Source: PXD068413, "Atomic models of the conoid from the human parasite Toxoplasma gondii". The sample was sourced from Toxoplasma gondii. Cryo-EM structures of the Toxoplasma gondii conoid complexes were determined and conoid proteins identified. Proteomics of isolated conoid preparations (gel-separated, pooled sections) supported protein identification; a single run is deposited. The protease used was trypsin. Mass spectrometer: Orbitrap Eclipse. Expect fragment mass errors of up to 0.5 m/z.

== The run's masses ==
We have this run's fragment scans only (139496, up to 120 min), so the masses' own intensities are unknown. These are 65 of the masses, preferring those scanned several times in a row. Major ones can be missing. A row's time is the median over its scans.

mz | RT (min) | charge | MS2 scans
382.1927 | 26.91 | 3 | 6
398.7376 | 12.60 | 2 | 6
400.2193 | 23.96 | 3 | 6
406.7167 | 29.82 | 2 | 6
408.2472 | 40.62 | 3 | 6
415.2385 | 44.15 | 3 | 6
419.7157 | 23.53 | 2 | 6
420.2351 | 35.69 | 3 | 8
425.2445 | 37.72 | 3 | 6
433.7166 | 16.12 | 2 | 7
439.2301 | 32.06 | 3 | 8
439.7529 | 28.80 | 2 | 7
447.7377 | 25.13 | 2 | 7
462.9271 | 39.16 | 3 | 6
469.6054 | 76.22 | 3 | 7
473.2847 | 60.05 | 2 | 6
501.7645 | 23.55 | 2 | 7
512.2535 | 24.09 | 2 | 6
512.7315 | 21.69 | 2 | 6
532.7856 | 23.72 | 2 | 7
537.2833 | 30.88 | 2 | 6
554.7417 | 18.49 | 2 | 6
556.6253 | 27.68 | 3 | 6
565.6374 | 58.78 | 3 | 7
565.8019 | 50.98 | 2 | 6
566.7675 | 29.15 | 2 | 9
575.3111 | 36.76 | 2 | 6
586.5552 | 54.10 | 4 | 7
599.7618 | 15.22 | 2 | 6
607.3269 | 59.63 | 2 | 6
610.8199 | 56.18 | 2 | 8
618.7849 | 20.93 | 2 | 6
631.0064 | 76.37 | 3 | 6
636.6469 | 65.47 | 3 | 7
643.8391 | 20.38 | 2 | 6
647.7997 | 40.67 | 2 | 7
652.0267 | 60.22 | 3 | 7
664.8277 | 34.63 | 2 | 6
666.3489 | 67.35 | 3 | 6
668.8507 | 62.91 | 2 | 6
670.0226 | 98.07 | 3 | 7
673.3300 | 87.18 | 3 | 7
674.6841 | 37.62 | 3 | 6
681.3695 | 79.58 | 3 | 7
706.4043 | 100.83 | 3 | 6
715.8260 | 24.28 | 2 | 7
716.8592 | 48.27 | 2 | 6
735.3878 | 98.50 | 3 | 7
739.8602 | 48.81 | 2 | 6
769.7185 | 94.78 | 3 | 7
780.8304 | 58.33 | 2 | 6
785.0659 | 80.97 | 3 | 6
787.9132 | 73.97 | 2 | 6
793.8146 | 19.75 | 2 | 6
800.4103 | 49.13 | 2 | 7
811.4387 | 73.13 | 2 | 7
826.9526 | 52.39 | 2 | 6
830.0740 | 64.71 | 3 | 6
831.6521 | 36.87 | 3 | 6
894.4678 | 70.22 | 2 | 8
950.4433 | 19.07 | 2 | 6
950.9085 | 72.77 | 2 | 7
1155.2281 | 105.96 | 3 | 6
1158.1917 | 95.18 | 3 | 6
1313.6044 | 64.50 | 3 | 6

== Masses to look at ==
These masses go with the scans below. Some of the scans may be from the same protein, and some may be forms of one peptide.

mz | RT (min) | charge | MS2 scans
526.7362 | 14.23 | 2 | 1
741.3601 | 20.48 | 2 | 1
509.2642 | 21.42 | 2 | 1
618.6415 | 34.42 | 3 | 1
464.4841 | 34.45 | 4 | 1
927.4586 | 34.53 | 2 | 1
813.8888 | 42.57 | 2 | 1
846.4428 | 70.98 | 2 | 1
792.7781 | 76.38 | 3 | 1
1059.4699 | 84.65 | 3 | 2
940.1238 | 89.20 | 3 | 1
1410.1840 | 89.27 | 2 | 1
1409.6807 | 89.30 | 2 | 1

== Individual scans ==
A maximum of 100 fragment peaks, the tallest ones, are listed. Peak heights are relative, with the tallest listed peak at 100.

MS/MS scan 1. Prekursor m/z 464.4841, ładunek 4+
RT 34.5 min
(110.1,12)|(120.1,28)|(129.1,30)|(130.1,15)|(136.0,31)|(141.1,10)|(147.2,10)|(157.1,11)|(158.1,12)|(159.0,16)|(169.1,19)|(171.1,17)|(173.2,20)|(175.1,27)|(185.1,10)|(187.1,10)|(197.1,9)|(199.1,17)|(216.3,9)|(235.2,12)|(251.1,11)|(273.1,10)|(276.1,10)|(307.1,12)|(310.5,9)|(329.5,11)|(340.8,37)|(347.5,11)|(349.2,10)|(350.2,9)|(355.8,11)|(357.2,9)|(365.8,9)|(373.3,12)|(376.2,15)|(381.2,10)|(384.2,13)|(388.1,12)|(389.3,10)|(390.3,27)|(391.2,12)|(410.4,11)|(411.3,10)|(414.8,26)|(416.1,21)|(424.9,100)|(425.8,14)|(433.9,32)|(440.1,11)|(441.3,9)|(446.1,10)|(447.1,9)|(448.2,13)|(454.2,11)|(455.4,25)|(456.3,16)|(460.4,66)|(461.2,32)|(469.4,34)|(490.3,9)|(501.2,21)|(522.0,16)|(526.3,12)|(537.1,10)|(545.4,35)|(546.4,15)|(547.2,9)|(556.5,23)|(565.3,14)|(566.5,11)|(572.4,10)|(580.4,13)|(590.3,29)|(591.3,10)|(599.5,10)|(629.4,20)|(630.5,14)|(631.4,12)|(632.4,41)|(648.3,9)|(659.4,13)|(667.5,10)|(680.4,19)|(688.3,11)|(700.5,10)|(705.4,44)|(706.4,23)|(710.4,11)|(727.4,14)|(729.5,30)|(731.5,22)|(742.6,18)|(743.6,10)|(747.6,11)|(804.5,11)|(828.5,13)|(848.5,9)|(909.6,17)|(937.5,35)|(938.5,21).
Peptide matches:
1) ARHEADVSAIVDEANTR via the M+1 peak (99%)
Fragment assignments: imm(H) = 110.1 | y1 = 175.1 | b6++ = 340.8 | y3-NH3 = 373.3 | y3 = 390.3 | b8-H2O++ = 424.9 | b8++ = 433.9 | b9++ = 469.4 | b5 = 565.3 | y5-H2O = 572.4 | y5 = 590.3 | y5 isotope = 591.3 | b6 = 680.4 | y6-NH3 or b13-H2O++ = 688.3 | y6 = 705.4 | y6 isotope = 706.4 | b9 = 937.5 | b9 isotope = 938.5

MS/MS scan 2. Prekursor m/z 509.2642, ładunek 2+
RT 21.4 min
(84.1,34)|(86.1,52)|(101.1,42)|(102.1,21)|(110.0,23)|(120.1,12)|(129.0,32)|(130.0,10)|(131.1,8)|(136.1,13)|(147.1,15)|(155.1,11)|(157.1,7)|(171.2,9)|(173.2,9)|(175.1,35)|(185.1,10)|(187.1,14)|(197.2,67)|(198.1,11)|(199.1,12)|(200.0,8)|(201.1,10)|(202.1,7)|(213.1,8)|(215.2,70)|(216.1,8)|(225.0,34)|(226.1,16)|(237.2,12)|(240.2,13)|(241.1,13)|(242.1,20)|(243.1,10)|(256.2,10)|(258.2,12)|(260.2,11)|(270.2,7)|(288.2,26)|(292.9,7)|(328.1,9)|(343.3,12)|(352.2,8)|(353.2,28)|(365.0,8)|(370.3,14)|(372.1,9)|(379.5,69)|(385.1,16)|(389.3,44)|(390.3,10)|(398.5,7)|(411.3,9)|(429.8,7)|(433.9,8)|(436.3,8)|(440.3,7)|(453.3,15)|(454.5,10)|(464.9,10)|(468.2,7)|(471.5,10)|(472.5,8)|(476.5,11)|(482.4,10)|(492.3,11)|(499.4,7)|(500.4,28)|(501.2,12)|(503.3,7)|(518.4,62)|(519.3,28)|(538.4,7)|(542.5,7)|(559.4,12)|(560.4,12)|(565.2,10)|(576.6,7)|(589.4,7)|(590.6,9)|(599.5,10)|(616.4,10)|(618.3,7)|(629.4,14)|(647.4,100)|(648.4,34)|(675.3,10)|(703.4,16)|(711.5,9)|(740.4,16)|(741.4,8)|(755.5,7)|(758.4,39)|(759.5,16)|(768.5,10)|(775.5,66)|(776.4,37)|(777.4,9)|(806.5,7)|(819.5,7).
Peptide matches:
1) ELQEETLR (99%)
Fragment assignments: imm(L/I) = 86.1 | y1-H2O = 157.1 | y1 = 175.1 | a2 = 215.2 | y2-H2O = 270.2 | y2 = 288.2 | a3 = 343.3 | b3-H2O = 353.2 | y3 = 389.3 | y3 isotope = 390.3 | y4 = 518.4 | y4 isotope = 519.3 | b5 = 629.4 | y5 = 647.4 | y5 isotope = 648.4 | y6 = 775.5 | y6 isotope = 776.4

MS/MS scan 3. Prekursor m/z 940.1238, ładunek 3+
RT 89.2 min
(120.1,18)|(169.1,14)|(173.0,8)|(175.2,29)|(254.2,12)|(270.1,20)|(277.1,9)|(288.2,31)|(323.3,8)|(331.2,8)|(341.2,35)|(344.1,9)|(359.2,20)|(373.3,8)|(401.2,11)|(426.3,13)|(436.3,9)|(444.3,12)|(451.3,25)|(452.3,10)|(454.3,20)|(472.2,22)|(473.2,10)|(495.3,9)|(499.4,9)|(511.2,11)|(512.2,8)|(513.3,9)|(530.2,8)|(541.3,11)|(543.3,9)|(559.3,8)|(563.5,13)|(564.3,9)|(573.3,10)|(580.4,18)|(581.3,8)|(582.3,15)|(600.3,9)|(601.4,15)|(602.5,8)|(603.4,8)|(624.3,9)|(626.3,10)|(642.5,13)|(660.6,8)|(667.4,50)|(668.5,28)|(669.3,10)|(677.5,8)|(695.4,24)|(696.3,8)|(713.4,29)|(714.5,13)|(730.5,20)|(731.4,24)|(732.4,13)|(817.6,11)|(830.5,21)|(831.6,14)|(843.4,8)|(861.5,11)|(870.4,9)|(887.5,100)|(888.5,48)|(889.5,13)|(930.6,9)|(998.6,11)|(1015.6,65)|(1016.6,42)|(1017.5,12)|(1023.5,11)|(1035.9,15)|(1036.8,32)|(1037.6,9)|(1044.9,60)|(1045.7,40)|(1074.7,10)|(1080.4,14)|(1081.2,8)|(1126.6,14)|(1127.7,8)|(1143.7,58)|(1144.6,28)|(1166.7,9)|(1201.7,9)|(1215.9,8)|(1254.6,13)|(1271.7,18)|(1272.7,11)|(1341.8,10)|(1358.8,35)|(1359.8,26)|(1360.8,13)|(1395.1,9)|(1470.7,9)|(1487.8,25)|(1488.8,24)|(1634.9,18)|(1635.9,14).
Peptide matches:
1) ADTALSTAPVGSLFESQQQGYSEYLR (99%)
Fragment assignments: imm(F) = 120.1 | b2-H2O = 169.1 | y1 = 175.2 | b3 or y2 = 288.2 | b4-H2O = 341.2 | b4 = 359.2 | a5 or y7++ = 444.3 | y3 = 451.3 | y3 isotope = 452.3 | b5-H2O = 454.3 | b5 = 472.2 | b5 isotope = 473.2 | b6-H2O = 541.3 | b6 = 559.3 | y4 = 580.4 | y4 isotope = 581.3 | b7-H2O = 642.5 | b7 = 660.6 | y5 = 667.4 | y5 isotope = 668.5 | b8-H2O = 713.4 | b8-H2O isotope = 714.5 | b8 = 731.4 | b8 isotope = 732.4 | y6 = 830.5 | y6 isotope = 831.6 | y7 = 887.5 | y7 isotope = 888.5 | y8 = 1015.6 | y8 isotope = 1016.6 | y18++ = 1044.9 | y19++ = 1080.4 | y9-NH3 = 1126.6 | y9-NH3 isotope = 1127.7 | y9 = 1143.7 | y9 isotope = 1144.6 | b13-H2O = 1166.7 | y10-NH3 = 1254.6 | y10 = 1271.7 | y10 isotope = 1272.7 | y11 = 1358.8 | y11 isotope = 1359.8 | y12-NH3 = 1470.7 | y12 = 1487.8 | y12 isotope = 1488.8 | y13 = 1634.9 | y13 isotope = 1635.9

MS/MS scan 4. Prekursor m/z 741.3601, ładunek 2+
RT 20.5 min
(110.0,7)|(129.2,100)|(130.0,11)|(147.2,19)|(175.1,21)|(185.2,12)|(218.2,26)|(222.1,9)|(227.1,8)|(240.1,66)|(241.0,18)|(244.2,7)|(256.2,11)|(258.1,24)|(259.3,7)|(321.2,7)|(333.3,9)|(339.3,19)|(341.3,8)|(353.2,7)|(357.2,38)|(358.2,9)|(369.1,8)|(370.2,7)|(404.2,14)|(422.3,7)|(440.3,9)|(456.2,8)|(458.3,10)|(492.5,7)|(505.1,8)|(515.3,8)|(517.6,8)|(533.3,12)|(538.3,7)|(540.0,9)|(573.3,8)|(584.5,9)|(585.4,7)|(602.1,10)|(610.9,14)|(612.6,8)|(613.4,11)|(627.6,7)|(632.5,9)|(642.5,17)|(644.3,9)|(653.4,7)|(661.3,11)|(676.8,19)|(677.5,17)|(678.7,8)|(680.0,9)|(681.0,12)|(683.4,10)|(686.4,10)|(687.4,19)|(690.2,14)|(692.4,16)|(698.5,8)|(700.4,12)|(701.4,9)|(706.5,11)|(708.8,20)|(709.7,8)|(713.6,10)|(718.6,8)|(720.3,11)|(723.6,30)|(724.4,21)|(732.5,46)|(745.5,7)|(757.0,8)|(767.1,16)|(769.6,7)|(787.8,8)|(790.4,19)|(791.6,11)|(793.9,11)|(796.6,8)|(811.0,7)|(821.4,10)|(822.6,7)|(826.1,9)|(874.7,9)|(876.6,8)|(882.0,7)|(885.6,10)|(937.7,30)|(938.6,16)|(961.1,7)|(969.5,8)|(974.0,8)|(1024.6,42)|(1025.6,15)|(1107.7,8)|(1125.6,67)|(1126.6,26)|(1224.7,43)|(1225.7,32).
Peptide matches:
1) EKVTSFEQEADAK (99%)
Fragment assignments: y1-H2O = 129.2 | y1 = 147.2 | y2 = 218.2 | b2-H2O = 240.1 | b2 = 258.1 | y3 = 333.3 | b3-H2O = 339.3 | b3 = 357.2 | b3 isotope = 358.2 | y4 = 404.2 | b4-H2O = 440.3 | b4 = 458.3 | y5-H2O = 515.3 | y5 = 533.3 | y6 = 661.3 | b6 = 692.4 | parent-H2O++ = 732.5 | y7 = 790.4 | y7 isotope = 791.6 | b7 = 821.4 | y9 = 1024.6 | y9 isotope = 1025.6 | y10-H2O = 1107.7 | y10 = 1125.6 | y10 isotope = 1126.6 | y11 = 1224.7 | y11 isotope = 1225.7

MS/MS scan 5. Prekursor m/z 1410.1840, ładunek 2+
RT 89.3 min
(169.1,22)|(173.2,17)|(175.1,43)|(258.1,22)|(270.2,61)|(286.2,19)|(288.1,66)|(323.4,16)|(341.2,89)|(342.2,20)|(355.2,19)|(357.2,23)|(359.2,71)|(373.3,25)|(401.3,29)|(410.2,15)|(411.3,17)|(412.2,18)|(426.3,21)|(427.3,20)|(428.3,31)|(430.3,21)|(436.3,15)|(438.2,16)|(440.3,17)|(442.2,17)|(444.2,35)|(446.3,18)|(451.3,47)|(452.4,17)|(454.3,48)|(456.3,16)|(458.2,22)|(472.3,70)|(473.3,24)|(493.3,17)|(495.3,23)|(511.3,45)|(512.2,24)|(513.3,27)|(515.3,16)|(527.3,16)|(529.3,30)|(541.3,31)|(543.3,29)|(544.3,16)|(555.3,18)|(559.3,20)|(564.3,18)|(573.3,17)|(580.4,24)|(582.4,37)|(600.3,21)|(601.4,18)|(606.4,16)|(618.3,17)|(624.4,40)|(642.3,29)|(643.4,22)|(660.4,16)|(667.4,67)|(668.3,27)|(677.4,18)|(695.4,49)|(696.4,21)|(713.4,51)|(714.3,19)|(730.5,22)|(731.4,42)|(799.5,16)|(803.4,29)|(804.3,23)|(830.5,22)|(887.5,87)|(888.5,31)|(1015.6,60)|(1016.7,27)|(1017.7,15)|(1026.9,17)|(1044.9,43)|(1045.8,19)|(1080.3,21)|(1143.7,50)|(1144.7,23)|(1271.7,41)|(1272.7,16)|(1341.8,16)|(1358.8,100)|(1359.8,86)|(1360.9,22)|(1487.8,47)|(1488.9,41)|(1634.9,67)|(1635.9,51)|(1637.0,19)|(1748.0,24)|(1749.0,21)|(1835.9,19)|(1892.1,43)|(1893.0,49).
Peptide matches:
1) ADTALSTAPVGSLFESQQQGYSEYLR via the M+1 peak (98%)
Fragment assignments: b2-H2O = 169.1 | y1 = 175.1 | b3-H2O or y2-H2O = 270.2 | b3 or y2 = 288.1 | b4-H2O = 341.2 | b4 = 359.2 | y3 = 451.3 | y3 isotope = 452.4 | b5-H2O = 454.3 | b5 = 472.3 | b5 isotope = 473.3 | b6-H2O = 541.3 | b6 = 559.3 | y4 = 580.4 | b7-H2O = 642.3 | b7 = 660.4 | y5 = 667.4 | y5 isotope = 668.3 | b8-H2O = 713.4 | b8-H2O isotope = 714.3 | b8 = 731.4 | y6 = 830.5 | y7 = 887.5 | y7 isotope = 888.5 | y8 = 1015.6 | y8 isotope = 1016.7 | y18++ = 1044.9 | y19++ = 1080.3 | y9 = 1143.7 | y9 isotope = 1144.7 | y10 = 1271.7 | y10 isotope = 1272.7 | y11-NH3 = 1341.8 | y11 = 1358.8 | y11 isotope = 1359.8 | y12 = 1487.8 | y12 isotope = 1488.9 | y13 = 1634.9 | y13 isotope = 1635.9 | y14 = 1748.0 | y14 isotope = 1749.0 | y16 = 1892.1 | y16 isotope = 1893.0

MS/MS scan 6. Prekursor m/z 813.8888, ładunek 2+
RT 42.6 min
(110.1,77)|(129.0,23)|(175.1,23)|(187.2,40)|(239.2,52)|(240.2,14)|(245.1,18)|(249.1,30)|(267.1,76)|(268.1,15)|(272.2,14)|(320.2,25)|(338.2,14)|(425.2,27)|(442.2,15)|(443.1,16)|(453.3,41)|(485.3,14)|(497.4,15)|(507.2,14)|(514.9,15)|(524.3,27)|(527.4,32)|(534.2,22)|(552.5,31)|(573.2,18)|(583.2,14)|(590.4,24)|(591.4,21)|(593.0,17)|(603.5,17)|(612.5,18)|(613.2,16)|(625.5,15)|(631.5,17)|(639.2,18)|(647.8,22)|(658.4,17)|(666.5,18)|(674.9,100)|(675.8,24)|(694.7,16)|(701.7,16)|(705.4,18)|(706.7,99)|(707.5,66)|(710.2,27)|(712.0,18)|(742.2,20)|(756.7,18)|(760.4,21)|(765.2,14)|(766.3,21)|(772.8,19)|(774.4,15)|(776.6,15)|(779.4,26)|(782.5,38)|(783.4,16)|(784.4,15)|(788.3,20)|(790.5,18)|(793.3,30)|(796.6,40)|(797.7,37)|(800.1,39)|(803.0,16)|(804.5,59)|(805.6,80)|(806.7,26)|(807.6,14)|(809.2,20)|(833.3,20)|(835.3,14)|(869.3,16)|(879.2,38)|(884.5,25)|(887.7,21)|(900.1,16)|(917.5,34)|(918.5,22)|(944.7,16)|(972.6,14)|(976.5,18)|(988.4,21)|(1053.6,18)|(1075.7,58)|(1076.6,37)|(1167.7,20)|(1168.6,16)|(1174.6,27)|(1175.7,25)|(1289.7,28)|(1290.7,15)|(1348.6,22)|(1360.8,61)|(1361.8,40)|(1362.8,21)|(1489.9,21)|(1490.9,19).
Peptide matches:
1) HEADVSAIVDEANTR (99%)
Fragment assignments: y1 = 175.1 | a2 = 239.2 | b2-H2O = 249.1 | b2 = 267.1 | b3-H2O = 320.2 | b3 = 338.2 | a4 = 425.2 | b4 = 453.3 | a5 = 524.3 | b5 = 552.5 | y5 = 590.4 | b6 = 639.2 | y6 = 705.4 | y7 = 804.5 | y8 = 917.5 | y8 isotope = 918.5 | y10 = 1075.7 | y10 isotope = 1076.6 | y11 = 1174.6 | y11 isotope = 1175.7 | y12 = 1289.7 | y12 isotope = 1290.7 | y13 = 1360.8 | y13 isotope = 1361.8 | y14 = 1489.9 | y14 isotope = 1490.9

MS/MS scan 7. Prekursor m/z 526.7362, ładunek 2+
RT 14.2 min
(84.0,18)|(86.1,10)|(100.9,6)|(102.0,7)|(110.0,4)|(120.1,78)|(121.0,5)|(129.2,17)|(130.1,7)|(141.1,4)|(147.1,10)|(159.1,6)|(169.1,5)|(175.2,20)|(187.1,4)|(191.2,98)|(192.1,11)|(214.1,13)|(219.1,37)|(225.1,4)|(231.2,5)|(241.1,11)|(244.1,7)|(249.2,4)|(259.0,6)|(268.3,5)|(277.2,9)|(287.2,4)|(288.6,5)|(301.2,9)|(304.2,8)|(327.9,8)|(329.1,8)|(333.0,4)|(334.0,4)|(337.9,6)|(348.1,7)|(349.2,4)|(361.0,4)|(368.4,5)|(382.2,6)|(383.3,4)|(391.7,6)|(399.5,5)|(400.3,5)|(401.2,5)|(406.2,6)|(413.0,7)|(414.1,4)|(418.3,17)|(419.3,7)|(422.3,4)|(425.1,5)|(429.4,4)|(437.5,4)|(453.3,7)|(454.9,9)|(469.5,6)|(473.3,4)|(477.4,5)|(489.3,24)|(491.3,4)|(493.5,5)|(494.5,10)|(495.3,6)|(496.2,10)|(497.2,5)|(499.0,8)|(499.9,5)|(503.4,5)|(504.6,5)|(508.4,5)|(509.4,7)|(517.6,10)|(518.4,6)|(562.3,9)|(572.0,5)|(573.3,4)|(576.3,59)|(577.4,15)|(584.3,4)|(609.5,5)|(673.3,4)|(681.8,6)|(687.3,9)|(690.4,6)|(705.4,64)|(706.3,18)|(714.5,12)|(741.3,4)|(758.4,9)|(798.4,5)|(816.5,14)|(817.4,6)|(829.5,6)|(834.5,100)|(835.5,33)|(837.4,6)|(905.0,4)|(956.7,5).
Peptide matches:
1) AFEESANER (99%)
Fragment assignments: imm(F) = 120.1 | y1 = 175.2 | a2 = 191.2 | b2 = 219.1 | y2-NH3 = 287.2 | y2 = 304.2 | b3 = 348.1 | y3 = 418.3 | y4 = 489.3 | y5 = 576.3 | y5 isotope = 577.4 | y6-H2O = 687.3 | y6 = 705.4 | y6 isotope = 706.3 | y7-H2O = 816.5 | y7 = 834.5 | y7 isotope = 835.5

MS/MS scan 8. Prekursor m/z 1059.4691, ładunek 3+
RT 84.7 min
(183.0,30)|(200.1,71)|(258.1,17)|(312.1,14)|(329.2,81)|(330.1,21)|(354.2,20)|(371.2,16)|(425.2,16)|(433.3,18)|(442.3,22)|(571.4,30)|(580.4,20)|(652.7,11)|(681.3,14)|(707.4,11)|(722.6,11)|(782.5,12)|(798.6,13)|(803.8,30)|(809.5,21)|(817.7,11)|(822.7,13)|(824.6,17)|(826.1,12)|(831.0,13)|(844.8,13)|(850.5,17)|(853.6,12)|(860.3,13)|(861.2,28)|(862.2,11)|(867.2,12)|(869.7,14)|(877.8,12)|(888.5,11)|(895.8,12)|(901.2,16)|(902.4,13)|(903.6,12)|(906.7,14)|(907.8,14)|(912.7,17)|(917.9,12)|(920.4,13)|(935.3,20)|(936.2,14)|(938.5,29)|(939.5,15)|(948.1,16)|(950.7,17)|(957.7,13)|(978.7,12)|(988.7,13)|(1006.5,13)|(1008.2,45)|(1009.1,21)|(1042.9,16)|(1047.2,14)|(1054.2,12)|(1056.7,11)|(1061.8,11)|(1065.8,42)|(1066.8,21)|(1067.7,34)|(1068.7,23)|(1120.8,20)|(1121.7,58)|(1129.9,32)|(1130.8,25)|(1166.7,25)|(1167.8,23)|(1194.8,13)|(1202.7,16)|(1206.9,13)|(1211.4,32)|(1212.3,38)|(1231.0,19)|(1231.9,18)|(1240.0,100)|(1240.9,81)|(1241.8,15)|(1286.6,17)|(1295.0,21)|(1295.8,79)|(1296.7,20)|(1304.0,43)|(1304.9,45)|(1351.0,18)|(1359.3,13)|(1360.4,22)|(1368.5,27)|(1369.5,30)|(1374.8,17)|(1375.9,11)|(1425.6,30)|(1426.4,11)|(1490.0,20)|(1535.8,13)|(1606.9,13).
Peptide matches:
1) AQELEQGYQDFFDAC(+57.02)AHVEEQTFNTAK (99%)
Fragment assignments: b2 = 200.1 | b3-NH3 = 312.1 | b3 = 329.2 | y4 = 433.3 | b4 = 442.3 | b5 = 571.4 | y5 = 580.4 | y6 or b6-H2O = 681.3 | y14++ = 803.8 | y7 = 809.5 | y15++ = 861.2 | y22+++ = 869.7 | y23+++ = 912.7 | y8 = 938.5 | y8 isotope = 939.5 | y17++ = 1008.2 | y18++ = 1065.8 | y9 = 1067.7 | y9 isotope = 1068.7 | y19++ = 1129.9 | y10 = 1166.7 | y10 isotope = 1167.8 | y20++ = 1211.4 | y21++ = 1240.0 | y22++ or y11 = 1304.0 | y23++ = 1368.5 | y12 = 1374.8 | y12 isotope = 1375.9

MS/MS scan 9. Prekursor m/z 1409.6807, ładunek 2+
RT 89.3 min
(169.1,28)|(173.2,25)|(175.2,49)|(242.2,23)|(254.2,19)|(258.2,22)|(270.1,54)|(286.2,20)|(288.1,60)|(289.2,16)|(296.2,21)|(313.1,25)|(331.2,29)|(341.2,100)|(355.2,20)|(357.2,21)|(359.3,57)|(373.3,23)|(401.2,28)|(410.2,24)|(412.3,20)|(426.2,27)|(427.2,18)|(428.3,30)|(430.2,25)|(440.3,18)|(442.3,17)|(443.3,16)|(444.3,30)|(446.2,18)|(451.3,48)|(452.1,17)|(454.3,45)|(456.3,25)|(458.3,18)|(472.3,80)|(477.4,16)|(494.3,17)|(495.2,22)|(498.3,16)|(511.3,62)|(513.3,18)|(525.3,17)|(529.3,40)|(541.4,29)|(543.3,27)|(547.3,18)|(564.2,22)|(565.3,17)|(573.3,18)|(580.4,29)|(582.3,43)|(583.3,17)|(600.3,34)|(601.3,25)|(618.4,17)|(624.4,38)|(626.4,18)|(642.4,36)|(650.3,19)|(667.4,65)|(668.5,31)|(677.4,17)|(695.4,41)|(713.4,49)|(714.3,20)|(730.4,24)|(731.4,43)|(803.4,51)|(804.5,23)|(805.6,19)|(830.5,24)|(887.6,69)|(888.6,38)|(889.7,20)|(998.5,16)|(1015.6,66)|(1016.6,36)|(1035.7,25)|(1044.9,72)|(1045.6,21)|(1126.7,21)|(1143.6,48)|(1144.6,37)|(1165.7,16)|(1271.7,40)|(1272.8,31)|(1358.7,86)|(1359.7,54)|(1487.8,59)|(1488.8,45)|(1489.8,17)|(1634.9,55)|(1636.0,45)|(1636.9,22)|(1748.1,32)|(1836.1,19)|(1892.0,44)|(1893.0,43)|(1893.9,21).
Same neutral mass as scan 3, in a different charge state and at about the same time. The peaks in common include scan 3's y7, y8, y9, y10, y11, y12, y13 and y18++.
Peptide matches:
1) ADTALSTAPVGSLFESQQQGYSEYLR (99%)
Fragment assignments: b2-H2O = 169.1 | y1 = 175.2 | b3-H2O or y2-H2O = 270.1 | b3 or y2 = 288.1 | a4 = 331.2 | b4-H2O = 341.2 | b4 = 359.3 | a5 = 444.3 | y3 = 451.3 | y3 isotope = 452.1 | b5-H2O = 454.3 | b5 = 472.3 | b6-H2O = 541.4 | y4 = 580.4 | b7-H2O = 642.4 | y5-NH3 = 650.3 | y5 = 667.4 | y5 isotope = 668.5 | b8-H2O = 713.4 | b8-H2O isotope = 714.3 | b8 = 731.4 | y6 = 830.5 | y7 = 887.6 | y7 isotope = 888.6 | y8-NH3 = 998.5 | y8 = 1015.6 | y8 isotope = 1016.6 | y18-H2O++ = 1035.7 | y18++ = 1044.9 | y9-NH3 = 1126.7 | y9 = 1143.6 | y9 isotope = 1144.6 | y10 = 1271.7 | y10 isotope = 1272.8 | y11 = 1358.7 | y11 isotope = 1359.7 | y12 = 1487.8 | y12 isotope = 1488.8 | y13 = 1634.9 | y13 isotope = 1636.0 | y14 = 1748.1 | y16 = 1892.0 | y16 isotope = 1893.0

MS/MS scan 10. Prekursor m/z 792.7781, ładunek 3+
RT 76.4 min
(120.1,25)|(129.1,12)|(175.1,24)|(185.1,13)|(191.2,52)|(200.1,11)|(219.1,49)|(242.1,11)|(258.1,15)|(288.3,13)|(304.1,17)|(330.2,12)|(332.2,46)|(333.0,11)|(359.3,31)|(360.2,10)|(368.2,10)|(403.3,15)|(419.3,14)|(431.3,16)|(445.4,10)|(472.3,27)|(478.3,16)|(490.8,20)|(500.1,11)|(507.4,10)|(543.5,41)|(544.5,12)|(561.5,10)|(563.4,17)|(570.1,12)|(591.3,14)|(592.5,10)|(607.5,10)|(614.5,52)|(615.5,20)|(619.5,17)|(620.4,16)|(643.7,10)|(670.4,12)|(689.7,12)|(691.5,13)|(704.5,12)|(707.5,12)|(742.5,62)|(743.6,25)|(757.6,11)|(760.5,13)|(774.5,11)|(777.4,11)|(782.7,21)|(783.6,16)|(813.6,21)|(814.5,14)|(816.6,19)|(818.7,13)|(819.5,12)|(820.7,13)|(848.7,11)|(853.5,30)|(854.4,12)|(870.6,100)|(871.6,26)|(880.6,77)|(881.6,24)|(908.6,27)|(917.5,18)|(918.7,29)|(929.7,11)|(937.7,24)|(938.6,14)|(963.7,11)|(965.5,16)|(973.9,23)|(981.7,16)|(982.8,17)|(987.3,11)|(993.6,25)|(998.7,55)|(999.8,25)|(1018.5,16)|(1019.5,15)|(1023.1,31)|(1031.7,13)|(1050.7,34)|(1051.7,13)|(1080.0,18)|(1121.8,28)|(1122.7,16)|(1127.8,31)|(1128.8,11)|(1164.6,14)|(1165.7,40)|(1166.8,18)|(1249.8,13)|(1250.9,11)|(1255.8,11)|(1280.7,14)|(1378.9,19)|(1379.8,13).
Peptide matches:
1) AFLVLQHAGLAQEQGAQAAIAIR (99%)
Fragment assignments: imm(F) = 120.1 | y1 = 175.1 | a2 = 191.2 | b2 = 219.1 | y2 = 288.3 | b3 = 332.2 | y3 = 359.3 | y3 isotope = 360.2 | b4 = 431.3 | y4 = 472.3 | y5 = 543.5 | b11++ = 561.5 | y6 = 614.5 | y6 isotope = 615.5 | y7 = 742.5 | y7 isotope = 743.6 | b15++ = 782.7 | y8 = 813.6 | y8 isotope = 814.5 | y9 = 870.6 | y9 isotope = 871.6 | b8 = 880.6 | b8 isotope = 881.6 | y19++ = 973.9 | y10 = 998.7 | y10 isotope = 999.8 | y20++ = 1023.1 | b10 = 1050.7 | b10 isotope = 1051.7 | y21++ = 1080.0 | b11 = 1121.8 | b11 isotope = 1122.7 | y11 = 1127.8 | y11 isotope = 1128.8 | b12 = 1249.8 | b12 isotope = 1250.9 | y12 = 1255.8

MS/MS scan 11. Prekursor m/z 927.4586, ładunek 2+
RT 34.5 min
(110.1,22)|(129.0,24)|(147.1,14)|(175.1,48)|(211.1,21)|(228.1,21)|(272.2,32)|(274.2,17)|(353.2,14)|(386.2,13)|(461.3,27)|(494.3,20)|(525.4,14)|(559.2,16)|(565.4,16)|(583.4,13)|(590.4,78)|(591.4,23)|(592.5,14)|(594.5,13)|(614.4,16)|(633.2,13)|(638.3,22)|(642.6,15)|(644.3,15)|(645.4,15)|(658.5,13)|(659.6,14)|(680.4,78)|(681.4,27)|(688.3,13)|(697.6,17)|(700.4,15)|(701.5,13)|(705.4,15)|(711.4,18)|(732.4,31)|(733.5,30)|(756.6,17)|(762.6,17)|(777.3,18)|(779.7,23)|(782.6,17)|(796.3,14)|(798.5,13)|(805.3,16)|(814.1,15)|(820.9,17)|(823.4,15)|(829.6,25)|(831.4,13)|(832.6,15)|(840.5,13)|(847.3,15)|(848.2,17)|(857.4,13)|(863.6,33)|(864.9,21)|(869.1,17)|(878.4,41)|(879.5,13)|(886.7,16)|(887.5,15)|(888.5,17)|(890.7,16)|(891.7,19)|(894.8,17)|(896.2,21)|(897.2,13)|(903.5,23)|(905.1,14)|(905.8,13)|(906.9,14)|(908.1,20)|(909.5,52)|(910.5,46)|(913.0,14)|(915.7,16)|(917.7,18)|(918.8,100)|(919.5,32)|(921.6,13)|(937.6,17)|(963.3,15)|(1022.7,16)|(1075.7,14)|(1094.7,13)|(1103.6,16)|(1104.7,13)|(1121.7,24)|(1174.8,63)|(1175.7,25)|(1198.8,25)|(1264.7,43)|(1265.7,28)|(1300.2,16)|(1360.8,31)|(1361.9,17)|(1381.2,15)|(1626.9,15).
Relative to scan 6, the neutral mass is about 227.14 Da heavier. Recurring here: that scan's y1, y5, y6, y8, y10, y11 and y13. Shifted by that mass: that scan's b2 to 494.3 (b4 here), b3 to 565.4 (b5 here), b4 to 680.4 (b6 here).
Peptide matches:
1) ARHEADVSAIVDEANTR (99%)
Fragment assignments: imm(H) = 110.1 | y1 = 175.1 | b2 = 228.1 | y4 = 461.3 | b4 = 494.3 | b5 = 565.4 | y5 = 590.4 | y5 isotope = 591.4 | b6 = 680.4 | b6 isotope = 681.4 | y6-NH3 = 688.3 | y6 = 705.4 | y15++ = 814.1 | y8 = 917.7 | parent-H2O++ = 918.8 | b9 = 937.6 | y10 = 1075.7 | a11 = 1121.7 | y11 = 1174.8 | y11 isotope = 1175.7 | b12 = 1264.7 | b12 isotope = 1265.7 | y13 = 1360.8 | y13 isotope = 1361.9 | y15 = 1626.9

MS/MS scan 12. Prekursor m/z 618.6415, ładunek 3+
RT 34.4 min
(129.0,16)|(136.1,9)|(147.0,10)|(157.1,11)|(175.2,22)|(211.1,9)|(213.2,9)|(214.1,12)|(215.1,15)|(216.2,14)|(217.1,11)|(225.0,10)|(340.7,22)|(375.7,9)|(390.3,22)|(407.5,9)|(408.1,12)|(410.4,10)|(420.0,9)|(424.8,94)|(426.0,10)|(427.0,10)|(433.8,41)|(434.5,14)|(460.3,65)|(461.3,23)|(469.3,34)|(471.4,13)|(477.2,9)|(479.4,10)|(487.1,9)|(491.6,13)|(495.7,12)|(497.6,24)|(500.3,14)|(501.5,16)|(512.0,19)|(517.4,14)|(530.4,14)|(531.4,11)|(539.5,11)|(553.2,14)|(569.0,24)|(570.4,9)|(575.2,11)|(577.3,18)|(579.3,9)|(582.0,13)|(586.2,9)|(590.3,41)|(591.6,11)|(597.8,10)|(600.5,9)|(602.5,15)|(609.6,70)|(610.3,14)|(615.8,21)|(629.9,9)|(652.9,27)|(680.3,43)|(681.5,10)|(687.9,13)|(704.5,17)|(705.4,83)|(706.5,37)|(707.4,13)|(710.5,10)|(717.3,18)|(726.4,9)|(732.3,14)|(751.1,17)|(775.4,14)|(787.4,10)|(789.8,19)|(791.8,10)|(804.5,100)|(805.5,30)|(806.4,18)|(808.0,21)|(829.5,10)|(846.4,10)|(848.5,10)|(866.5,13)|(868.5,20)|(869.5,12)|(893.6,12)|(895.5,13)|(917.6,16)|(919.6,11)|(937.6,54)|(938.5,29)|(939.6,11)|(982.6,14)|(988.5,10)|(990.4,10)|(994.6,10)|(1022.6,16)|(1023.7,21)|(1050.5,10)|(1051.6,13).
Same neutral mass as scan 11, at another charge and at about the same time. Recurring here: that scan's b6, b9, y1, y4, y5, y6 and y8.
Peptide matches:
1) ARHEADVSAIVDEANTR (99%)
Fragment assignments: y1-H2O = 157.1 | y1 = 175.2 | b6++ = 340.7 | y3 = 390.3 | b8-H2O++ = 424.8 | b8++ = 433.8 | b9-H2O++ = 460.3 | y4 = 461.3 | b9++ = 469.3 | y5 = 590.3 | b6 = 680.3 | y6 = 705.4 | y6 isotope = 706.5 | y7-NH3 = 787.4 | y7 = 804.5 | y7 isotope = 805.5 | b8 = 866.5 | y8 = 917.6 | b9 = 937.6 | b9 isotope = 938.5 | y9 = 988.5 | b10 = 1050.5

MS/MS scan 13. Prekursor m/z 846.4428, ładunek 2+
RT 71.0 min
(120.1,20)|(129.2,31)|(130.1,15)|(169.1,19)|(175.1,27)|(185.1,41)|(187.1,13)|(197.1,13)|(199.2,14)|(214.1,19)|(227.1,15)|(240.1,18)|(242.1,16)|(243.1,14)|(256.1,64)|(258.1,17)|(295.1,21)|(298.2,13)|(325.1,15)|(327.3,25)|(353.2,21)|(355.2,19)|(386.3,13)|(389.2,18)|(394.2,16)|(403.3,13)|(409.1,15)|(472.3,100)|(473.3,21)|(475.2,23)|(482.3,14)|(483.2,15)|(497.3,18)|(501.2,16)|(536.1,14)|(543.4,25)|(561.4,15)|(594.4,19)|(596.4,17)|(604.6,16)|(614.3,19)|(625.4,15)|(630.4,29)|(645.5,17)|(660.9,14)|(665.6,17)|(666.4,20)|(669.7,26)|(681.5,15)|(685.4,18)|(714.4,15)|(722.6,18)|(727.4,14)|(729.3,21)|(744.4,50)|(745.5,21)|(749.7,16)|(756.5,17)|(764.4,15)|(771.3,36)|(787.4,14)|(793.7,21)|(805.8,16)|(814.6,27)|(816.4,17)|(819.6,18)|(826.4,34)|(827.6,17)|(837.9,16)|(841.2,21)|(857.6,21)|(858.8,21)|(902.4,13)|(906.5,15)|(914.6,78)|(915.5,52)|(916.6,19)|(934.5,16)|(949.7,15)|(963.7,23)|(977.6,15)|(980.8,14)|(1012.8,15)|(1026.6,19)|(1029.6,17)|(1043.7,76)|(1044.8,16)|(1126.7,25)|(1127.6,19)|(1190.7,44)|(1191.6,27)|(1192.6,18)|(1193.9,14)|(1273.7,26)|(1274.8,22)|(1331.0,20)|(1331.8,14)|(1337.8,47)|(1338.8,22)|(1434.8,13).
Peptide matches:
1) IAAVFM(+15.99)EGLNSAPLSR (99%)
Fragment assignments: imm(F) = 120.1 | y1 = 175.1 | b2 = 185.1 | b3 = 256.1 | a4 = 327.3 | b4 = 355.2 | y4 = 472.3 | y4 isotope = 473.3 | y5 = 543.4 | y6 = 630.4 | y7-NH3 = 727.4 | y7 = 744.4 | y7 isotope = 745.5 | y8 = 857.6 | y9 = 914.6 | y9 isotope = 915.5 | y10-NH3 = 1026.6 | y10 = 1043.7 | y10 isotope = 1044.8 | y11 = 1190.7 | y11 isotope = 1191.6 | y12 = 1337.8 | y12 isotope = 1338.8

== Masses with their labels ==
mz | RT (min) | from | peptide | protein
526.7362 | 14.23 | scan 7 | AFEESANER | Uncharacterized protein (S8EZZ7)
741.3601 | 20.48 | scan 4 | EKVTSFEQEADAK | Uncharacterized protein (S8EZZ7)
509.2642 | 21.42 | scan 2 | ELQEETLR | Uncharacterized protein (S8EZZ7)
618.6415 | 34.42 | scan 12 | ARHEADVSAIVDEANTR | Uncharacterized protein (S8EZZ7)
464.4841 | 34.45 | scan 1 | ARHEADVSAIVDEANTR via the M+1 peak | Uncharacterized protein (S8EZZ7)
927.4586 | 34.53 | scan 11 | ARHEADVSAIVDEANTR | Uncharacterized protein (S8EZZ7)
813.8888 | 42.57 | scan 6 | HEADVSAIVDEANTR | Uncharacterized protein (S8EZZ7)
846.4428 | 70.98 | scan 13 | IAAVFM(+15.99)EGLNSAPLSR | Uncharacterized protein (S8EZZ7)
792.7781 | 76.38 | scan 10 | AFLVLQHAGLAQEQGAQAAIAIR | Uncharacterized protein (S8EZZ7)
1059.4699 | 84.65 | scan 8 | AQELEQGYQDFFDAC(+57.02)AHVEEQTFNTAK | Uncharacterized protein (S8EZZ7)
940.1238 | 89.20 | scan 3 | ADTALSTAPVGSLFESQQQGYSEYLR | Uncharacterized protein (S8EZZ7)
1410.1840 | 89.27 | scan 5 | ADTALSTAPVGSLFESQQQGYSEYLR via the M+1 peak | Uncharacterized protein (S8EZZ7)
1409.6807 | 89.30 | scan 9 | ADTALSTAPVGSLFESQQQGYSEYLR | Uncharacterized protein (S8EZZ7)

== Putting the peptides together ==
- Scans 1, 2, 3, 4, 5, 6, 7, 8, 9, 10, 11, 12 and 13: 9 peptides of Uncharacterized protein (TGME49_289540, S8EZZ7). These scans cover residues 262-270, 276-292, 325-332, 398-420, 440-465, 476-488, 525-551 and 598-613 of its 937 residues.